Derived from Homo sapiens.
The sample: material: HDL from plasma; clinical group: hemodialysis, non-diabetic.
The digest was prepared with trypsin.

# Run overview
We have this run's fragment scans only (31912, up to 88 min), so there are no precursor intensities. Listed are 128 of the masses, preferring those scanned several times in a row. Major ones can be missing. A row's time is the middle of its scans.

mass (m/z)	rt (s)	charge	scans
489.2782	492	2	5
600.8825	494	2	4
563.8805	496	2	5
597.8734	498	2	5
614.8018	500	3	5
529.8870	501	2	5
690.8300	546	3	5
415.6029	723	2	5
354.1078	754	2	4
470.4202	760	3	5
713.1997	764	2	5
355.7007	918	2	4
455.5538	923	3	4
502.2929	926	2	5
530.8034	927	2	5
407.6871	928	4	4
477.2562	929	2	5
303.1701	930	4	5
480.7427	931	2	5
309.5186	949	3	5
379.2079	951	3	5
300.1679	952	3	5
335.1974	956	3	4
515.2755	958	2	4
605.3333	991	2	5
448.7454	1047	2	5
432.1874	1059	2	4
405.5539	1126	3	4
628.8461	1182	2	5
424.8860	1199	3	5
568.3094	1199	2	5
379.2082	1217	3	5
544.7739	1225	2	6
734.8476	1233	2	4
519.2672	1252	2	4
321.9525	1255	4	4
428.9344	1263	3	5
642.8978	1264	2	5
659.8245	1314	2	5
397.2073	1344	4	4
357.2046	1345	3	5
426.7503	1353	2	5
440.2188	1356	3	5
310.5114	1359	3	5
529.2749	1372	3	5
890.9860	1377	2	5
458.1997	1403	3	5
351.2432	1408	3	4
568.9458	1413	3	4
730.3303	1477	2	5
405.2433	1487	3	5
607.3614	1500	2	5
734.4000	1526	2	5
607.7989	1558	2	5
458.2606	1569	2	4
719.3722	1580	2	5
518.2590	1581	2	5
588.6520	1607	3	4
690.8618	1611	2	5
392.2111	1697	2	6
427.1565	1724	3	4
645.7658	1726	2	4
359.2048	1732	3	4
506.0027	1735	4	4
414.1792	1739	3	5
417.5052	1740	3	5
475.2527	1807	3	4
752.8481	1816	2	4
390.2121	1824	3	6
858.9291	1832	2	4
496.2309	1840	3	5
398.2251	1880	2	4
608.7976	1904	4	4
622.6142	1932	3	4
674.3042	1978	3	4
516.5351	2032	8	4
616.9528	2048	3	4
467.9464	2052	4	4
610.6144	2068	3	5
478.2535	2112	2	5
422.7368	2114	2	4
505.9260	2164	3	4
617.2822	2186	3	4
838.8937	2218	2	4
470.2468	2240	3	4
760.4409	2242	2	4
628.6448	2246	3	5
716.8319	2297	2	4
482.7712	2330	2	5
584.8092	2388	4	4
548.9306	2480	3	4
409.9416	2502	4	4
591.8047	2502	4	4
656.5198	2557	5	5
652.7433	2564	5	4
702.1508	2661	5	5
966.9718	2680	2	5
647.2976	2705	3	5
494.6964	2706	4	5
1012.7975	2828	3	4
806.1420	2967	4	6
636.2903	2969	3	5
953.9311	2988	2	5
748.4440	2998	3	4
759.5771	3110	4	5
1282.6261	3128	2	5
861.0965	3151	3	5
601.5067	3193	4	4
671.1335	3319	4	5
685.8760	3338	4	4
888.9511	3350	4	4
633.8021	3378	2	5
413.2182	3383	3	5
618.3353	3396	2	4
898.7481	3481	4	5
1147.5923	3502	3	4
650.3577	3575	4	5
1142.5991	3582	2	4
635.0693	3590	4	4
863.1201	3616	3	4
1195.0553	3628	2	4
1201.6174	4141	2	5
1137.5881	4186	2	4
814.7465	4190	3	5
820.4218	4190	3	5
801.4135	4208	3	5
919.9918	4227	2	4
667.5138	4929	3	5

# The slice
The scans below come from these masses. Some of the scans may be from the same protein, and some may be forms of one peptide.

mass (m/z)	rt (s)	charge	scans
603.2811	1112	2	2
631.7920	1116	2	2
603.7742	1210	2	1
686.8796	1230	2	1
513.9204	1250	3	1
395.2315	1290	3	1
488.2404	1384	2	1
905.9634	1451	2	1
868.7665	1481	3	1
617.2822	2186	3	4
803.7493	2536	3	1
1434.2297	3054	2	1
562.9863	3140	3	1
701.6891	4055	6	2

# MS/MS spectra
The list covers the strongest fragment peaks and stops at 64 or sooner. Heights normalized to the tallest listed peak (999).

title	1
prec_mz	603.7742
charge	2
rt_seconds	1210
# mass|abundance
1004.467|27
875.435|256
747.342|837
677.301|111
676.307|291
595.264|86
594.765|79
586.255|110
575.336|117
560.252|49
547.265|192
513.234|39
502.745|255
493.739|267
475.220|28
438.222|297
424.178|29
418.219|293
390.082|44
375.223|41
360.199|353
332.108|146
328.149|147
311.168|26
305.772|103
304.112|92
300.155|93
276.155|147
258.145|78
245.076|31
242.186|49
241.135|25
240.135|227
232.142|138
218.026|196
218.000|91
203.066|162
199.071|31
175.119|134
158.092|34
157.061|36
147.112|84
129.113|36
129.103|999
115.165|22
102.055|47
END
Suggested sequence: SN[Deamidated]EKAEEWGR, confident
From: Serum amyloid A-4 protein (SAA4, P35542)
Peak assignments:
175.12,y1
232.14,y2
418.22,y3
547.27,y4
676.31,y5
747.34,y6
875.44,y7
438.22,y7 2+
1004.47,y8
502.75,y8 2+
560.25,y9 2+
203.07,b2
332.11,b3
158.09,y1-NH3
493.74,y8-H2O 2+
513.23,b5-H2O
304.11,a3
594.77,p-H2O 2+
595.26,p-NH3 2+
240.14,internal EK-H2O
245.08,internal N[Deamidated]E
258.15,internal EK
102.06,Imm-E
129.11,Imm-R

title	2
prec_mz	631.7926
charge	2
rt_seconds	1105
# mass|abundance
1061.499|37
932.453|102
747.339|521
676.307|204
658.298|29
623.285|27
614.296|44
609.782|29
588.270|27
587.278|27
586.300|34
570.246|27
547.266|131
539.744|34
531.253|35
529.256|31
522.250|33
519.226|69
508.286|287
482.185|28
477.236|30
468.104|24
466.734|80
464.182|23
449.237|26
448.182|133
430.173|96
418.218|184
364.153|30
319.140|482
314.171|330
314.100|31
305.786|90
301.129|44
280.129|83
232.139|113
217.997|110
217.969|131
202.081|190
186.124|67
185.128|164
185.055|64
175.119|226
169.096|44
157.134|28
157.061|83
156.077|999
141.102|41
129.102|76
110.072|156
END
Against scan 1, the neutral mass is about 56.04 Da heavier. The peaks in common include scan 1's y1, y2, y3, y4, y5 and y6. Moved by the same mass, divided by the ion's charge: that scan's y9 2+ to 588.27.
Suggested sequence: SNEK[Carbamidomethyl]AEEWGR, likely
From: Serum amyloid A-4 protein (SAA4, P35542), if the peptide is right
Peak assignments:
175.12,y1
232.14,y2
418.22,y3
547.27,y4
676.31,y5
747.34,y6
932.45,y7
466.73,y7 2+
1061.50,y8
531.25,y8 2+
588.27,y9 2+
202.08,b2
587.28,b5
529.26,y4-H2O
658.30,y5-H2O
522.25,y8-H2O 2+
185.06,b2-NH3
314.10,b3-NH3
570.25,b5-NH3
623.29,p-NH3 2+

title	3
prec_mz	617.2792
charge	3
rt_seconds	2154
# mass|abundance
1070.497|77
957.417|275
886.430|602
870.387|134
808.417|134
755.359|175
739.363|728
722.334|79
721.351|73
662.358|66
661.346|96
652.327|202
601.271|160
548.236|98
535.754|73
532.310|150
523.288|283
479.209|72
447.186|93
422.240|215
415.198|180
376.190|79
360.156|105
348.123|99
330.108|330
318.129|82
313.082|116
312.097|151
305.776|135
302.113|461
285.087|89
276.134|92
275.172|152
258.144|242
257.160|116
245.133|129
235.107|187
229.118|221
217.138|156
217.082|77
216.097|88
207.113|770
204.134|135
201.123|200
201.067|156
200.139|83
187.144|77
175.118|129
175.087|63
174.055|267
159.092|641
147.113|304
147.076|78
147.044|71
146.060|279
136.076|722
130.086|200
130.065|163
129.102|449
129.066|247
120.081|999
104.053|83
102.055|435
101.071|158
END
Suggested sequence: AYWDIMISN[Deamidated]HQNSNR, probable
From: Serum amyloid A-4 protein (SAA4, P35542)
Peak assignments:
175.12,y1
376.19,y3
755.36,y6
870.39,y7
957.42,y8
479.21,y8 2+
1070.50,y9
535.75,y9 2+
601.27,y10 2+
235.11,b2
207.11,a2
360.16,internal DIM
415.20,internal WDI
101.07,Imm-Q
104.05,Imm-M
136.08,Imm-Y
159.09,Imm-W

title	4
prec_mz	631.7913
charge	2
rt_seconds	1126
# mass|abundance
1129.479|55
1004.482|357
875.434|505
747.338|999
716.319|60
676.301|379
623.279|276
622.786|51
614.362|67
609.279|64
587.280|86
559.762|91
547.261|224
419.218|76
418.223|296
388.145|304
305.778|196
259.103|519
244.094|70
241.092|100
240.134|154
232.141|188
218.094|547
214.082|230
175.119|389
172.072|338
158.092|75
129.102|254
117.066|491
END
Relative to scan 1, the neutral mass is about 56.03 Da heavier. The peaks in common include scan 1's y1, y2, y3, y4, y5, y6, y7 and y8. Moved by the same mass: that scan's b2 to 259.10, b3 to 388.15.
Suggested sequence: [Carbamidomethyl]-SNEKAEEWGR, probable
From: Serum amyloid A-4 protein (SAA4, P35542)
Peak assignments:
175.12,y1
232.14,y2
418.22,y3
547.26,y4
676.30,y5
747.34,y6
875.43,y7
1004.48,y8
559.76,y9 2+
259.10,b2
388.15,b3
587.28,b5
716.32,b6
158.09,y1-NH3
241.09,b2-H2O
117.07,a1
622.79,p-H2O 2+
623.28,p-NH3 2+
244.09,internal NE

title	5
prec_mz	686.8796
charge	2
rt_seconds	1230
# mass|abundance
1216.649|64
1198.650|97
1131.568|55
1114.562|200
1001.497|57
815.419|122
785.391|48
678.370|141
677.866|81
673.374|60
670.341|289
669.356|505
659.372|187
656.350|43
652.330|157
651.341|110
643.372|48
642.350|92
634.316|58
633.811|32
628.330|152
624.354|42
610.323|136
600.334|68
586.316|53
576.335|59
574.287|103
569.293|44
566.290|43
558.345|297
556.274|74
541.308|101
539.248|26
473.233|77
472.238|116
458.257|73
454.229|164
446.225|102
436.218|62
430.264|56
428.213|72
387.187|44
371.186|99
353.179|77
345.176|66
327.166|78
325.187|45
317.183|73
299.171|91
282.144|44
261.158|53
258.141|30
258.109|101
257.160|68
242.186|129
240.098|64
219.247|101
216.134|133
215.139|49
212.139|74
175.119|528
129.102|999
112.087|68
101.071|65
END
Suggested sequence: LKSELEDNIRR, confident
From: Apolipoprotein L1 (APOL1, O14791)
Peak assignments:
175.12,y1
558.35,y4
673.37,y5
1131.57,y9
566.29,y9 2+
242.19,b2
458.26,b4
815.42,b7
1198.65,b10
656.35,y5-NH3
785.39,y6-NH3
1114.56,y9-NH3
430.26,a4
677.87,p-H2O 2+
678.37,p-NH3 2+
327.17,internal KSE-H2O
345.18,internal KSE
112.09,Imm-R-NH3

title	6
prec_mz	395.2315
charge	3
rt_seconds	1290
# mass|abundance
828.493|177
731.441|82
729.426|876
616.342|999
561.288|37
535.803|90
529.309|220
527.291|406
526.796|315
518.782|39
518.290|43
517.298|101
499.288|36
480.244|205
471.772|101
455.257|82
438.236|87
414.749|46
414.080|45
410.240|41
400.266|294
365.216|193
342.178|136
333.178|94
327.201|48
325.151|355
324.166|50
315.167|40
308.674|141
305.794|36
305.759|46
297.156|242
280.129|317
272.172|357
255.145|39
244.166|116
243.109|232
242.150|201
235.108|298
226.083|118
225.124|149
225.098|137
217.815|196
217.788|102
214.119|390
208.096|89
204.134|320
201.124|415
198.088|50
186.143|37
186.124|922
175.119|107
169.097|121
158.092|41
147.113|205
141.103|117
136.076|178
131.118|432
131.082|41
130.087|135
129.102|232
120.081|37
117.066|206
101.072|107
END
Suggested sequence: IQNVLSEKPR, confident
From: Serum paraoxonase/lactonase 3 (PON3, Q15166)
Peak assignments:
175.12,y1
272.17,y2
400.27,y3
529.31,y4
616.34,y5
308.67,y5 2+
729.43,y6
365.22,y6 2+
828.49,y7
414.75,y7 2+
471.77,y8 2+
535.80,y9 2+
242.15,b2
455.26,b4
158.09,y1-NH3
255.15,y2-NH3
526.80,y9-H2O 2+
527.29,y9-NH3 2+
225.12,b2-NH3
438.24,b4-NH3
186.12,internal NV-CO
201.12,internal LS
214.12,internal NV
243.11,internal QN
327.20,internal NVL
342.18,internal QNV
101.07,Imm-Q

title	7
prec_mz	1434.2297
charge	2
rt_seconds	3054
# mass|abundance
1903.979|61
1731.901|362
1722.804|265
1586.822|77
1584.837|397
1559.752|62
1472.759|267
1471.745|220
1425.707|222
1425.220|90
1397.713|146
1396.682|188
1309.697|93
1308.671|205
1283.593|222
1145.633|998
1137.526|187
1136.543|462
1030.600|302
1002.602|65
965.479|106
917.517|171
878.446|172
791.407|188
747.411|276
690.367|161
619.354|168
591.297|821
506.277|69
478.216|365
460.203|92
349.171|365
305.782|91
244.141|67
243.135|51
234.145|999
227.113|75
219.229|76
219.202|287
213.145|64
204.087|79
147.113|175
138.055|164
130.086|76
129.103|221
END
Suggested sequence: SRVYLQGLIDC[Carbamidomethyl]YLFGNSSTVLEDSK via the M+3 peak, probable
From: Serum amyloid A-4 protein (SAA4, P35542)
Peak assignments:
147.11,y1
234.15,y2
349.17,y3
478.22,y4
591.30,y5
690.37,y6
791.41,y7
878.45,y8
965.48,y9
1136.54,y11
1283.59,y12
1396.68,y13
1559.75,y14
244.14,b2
506.28,b4
619.35,b5
747.41,b6
917.52,b8
1030.60,b9
1145.63,b10
129.10,y1-H2O
130.09,y1-NH3
460.20,y4-H2O
227.11,b2-NH3
1002.60,a9
243.14,internal LE

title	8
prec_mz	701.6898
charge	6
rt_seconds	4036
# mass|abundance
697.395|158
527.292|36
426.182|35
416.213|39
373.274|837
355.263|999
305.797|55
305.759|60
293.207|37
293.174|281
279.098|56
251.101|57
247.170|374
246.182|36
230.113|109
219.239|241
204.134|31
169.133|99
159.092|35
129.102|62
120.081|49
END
Suggested sequence: no reliable match

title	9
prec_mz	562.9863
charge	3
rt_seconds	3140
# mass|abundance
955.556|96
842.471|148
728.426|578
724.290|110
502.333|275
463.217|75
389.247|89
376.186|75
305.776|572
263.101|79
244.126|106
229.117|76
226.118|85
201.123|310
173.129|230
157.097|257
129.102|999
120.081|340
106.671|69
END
Suggested sequence: GVSLFDIINPEIITR, confident
From: Cholesteryl ester transfer protein (CETP, P11597)
Peak assignments:
389.25,y3
502.33,y4
728.43,y6
842.47,y7
955.56,y8
157.10,b2
244.13,b3
226.12,b3-H2O
129.10,a2
173.13,internal SL-CO
201.12,internal SL
229.12,internal DI
263.10,internal FD
376.19,internal LFD
463.22,internal SLFD
120.08,Imm-F

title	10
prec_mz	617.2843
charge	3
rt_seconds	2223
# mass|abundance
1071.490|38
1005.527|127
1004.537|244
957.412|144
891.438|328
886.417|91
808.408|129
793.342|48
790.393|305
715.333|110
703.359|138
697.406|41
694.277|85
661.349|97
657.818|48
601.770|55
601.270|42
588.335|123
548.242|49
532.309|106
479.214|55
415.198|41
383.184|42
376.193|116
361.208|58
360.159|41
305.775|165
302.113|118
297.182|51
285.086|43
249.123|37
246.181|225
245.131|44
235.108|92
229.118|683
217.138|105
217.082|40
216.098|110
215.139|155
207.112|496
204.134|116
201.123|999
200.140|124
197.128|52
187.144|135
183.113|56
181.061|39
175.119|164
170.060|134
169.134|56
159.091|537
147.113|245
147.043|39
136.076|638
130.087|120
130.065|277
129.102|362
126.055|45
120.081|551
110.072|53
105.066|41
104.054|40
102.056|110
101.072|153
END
Suggested sequence: AYWDIMISN[Deamidated]HQNSNR, unlikely; else AYWDIMISNHQN[Deamidated]SNR, unlikely
From: Serum amyloid A-4 protein (SAA4, P35542), if the peptide is right
Peak assignments for the leading candidate:
175.12,y1
376.19,y3
957.41,y8
479.21,y8 2+
601.27,y10 2+
657.82,y11 2+
715.33,y12 2+
235.11,b2
207.11,a2
360.16,internal DIM
415.20,internal WDI
101.07,Imm-Q
104.05,Imm-M
110.07,Imm-H
136.08,Imm-Y
159.09,Imm-W
601.77,y10 2+ isotope

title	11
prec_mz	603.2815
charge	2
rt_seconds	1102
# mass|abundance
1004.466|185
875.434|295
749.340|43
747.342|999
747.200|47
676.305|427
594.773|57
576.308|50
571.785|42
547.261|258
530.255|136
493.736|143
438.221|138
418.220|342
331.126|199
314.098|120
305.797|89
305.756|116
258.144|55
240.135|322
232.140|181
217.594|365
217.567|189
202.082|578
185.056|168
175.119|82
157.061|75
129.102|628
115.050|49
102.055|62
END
Relative to scan 4, this peptide measures about 57.02 Da lighter. Shared peaks include that scan's y1, y2, y3, y4, y5, y6 and y7. Moved by the same mass: that scan's b2 to 202.08, b3 to 331.13, b5 to 530.26.
Suggested sequence: SNEKAEEWGR, confident
From: Serum amyloid A-4 protein (SAA4, P35542)
Peak assignments:
175.12,y1
232.14,y2
418.22,y3
547.26,y4
676.31,y5
747.34,y6
875.43,y7
438.22,y7 2+
202.08,b2
331.13,b3
530.26,b5
493.74,y8-H2O 2+
185.06,b2-NH3
314.10,b3-NH3
594.77,p-NH3 2+
240.14,internal EK-H2O
258.14,internal EK
102.06,Imm-E

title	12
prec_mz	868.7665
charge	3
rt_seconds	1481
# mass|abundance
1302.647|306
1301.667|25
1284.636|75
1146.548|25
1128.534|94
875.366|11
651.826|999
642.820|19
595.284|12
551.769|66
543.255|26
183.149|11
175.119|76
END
Suggested sequence: unidentified

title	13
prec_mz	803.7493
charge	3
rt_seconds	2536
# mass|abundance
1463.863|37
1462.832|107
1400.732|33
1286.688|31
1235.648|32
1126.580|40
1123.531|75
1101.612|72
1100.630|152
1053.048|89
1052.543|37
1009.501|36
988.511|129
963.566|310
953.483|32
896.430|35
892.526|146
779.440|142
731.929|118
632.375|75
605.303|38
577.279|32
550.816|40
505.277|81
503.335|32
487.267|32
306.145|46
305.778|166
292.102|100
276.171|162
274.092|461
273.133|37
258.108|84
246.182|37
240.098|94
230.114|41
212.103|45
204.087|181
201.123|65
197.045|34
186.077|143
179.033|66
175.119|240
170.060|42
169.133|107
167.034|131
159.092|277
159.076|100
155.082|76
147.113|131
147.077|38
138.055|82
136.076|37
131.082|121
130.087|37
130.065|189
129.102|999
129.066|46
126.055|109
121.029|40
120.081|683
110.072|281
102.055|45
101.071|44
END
Suggested sequence: SAFKADEFLNWHALFESIKR, confident
From: Keratinocyte differentiation-associated protein (KRTDAP, P60985) (or a close relative)
Peak assignments:
175.12,y1
503.34,y4
632.38,y5
779.44,y6
892.53,y7
963.57,y8
1100.63,y9
550.82,y9 2+
1286.69,y10
1400.73,y11
988.51,y16 2+
1052.54,y17 2+
159.08,b2
306.15,b3
505.28,b5
896.43,b8
1009.50,b9
1123.53,b10
487.27,b5-H2O
131.08,a2
201.12,internal SI
276.17,internal FK
102.06,Imm-E
110.07,Imm-H
120.08,Imm-F
159.09,Imm-W
1053.05,y17 2+ isotope

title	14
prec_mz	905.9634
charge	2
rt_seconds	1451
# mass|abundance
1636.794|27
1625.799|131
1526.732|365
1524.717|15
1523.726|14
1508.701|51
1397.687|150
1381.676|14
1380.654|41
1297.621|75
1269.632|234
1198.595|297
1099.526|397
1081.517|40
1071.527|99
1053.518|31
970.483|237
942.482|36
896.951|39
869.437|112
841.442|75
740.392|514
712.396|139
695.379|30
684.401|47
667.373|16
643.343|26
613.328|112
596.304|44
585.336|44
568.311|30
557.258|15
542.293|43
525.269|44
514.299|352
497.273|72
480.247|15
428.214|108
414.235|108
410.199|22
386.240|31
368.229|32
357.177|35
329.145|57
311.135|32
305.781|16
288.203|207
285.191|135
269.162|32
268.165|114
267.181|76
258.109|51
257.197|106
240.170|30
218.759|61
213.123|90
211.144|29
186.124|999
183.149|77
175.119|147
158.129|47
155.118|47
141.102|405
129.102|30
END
Suggested sequence: unidentified

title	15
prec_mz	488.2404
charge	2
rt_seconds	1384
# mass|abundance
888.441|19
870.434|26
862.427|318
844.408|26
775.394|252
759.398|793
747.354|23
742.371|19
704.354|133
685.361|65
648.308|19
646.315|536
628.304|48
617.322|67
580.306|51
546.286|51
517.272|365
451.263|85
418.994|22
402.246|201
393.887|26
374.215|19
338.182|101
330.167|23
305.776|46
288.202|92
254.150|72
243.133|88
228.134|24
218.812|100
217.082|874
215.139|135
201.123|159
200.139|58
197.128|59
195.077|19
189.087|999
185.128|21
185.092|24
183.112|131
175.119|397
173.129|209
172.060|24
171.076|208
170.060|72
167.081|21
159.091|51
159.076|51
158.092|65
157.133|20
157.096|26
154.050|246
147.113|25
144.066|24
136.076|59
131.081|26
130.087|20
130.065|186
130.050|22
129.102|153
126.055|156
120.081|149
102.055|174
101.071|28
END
Suggested sequence: SELEDNIR, confident
From: Apolipoprotein L1 (APOL1, O14791)
Peak assignments:
175.12,y1
288.20,y2
402.25,y3
517.27,y4
646.32,y5
759.40,y6
888.44,y7
217.08,b2
330.17,b3
158.09,y1-NH3
628.30,y5-H2O
742.37,y6-NH3
870.43,y7-H2O
189.09,a2
200.14,internal NI-CO
215.14,internal EL-CO
228.13,internal NI
243.13,internal EL
102.06,Imm-E
Likely also present: ISASAEELR [z=2] - b2 201.12, y4 546.29, y5 617.32, y6 704.35, y7 775.39, y8 862.43

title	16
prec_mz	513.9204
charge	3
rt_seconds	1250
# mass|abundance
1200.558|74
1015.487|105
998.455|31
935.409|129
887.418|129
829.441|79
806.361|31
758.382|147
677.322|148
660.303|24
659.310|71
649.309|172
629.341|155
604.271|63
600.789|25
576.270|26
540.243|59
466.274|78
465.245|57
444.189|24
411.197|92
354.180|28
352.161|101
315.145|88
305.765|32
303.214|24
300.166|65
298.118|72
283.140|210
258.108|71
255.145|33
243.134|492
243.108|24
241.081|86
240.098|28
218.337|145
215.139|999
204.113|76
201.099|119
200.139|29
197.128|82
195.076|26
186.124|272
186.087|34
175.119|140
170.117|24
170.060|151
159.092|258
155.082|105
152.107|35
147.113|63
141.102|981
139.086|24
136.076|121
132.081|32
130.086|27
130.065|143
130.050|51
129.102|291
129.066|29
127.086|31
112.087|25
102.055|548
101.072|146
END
Suggested sequence: LEPGQQEEYYRK, confident
From: Phosphatidylcholine-sterol acyltransferase (LCAT, P04180)
Peak assignments:
147.11,y1
303.21,y2
466.27,y3
629.34,y4
758.38,y5
887.42,y6
1015.49,y7
1200.56,y9
600.79,y9 2+
649.31,y10 2+
243.13,b2
129.10,y1-H2O
130.09,y1-NH3
998.46,y7-NH3
215.14,a2
283.14,internal PGQ
411.20,internal PGQQ
540.24,internal PGQQE
101.07,Imm-Q
102.06,Imm-E
112.09,Imm-R-NH3
136.08,Imm-Y

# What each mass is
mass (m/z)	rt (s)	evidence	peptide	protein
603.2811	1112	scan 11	SNEKAEEWGR	SAA4
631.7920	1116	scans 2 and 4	[Carbamidomethyl]-SNEKAEEWGR	SAA4
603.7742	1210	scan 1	SN[Deamidated]EKAEEWGR	SAA4
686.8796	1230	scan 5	LKSELEDNIRR	APOL1
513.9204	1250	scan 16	LEPGQQEEYYRK	LCAT
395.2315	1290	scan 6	IQNVLSEKPR	PON3
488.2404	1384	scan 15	SELEDNIR	APOL1
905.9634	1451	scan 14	not assigned	-
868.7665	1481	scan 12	not assigned	-
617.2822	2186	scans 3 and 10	AYWDIMISN[Deamidated]HQNSNR	SAA4
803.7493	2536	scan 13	SAFKADEFLNWHALFESIKR	KRTDAP (or a close relative)
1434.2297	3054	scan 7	SRVYLQGLIDC[Carbamidomethyl]YLFGNSSTVLEDSK via the M+3 peak	SAA4
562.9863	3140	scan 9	GVSLFDIINPEIITR	CETP
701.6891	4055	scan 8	not assigned	-

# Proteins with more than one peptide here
- Scans 1, 3, 4, 7 and 11: 3 peptides of Serum amyloid A-4 protein (SAA4, P35542). These scans cover residues 38-52 and 79-113 of its 130 residues. Scans 2 and 10 may belong here too.
- Scans 5 and 15: 2 peptides of Apolipoprotein L1 (APOL1, O14791). These scans cover residues 147-157 of its 398 residues.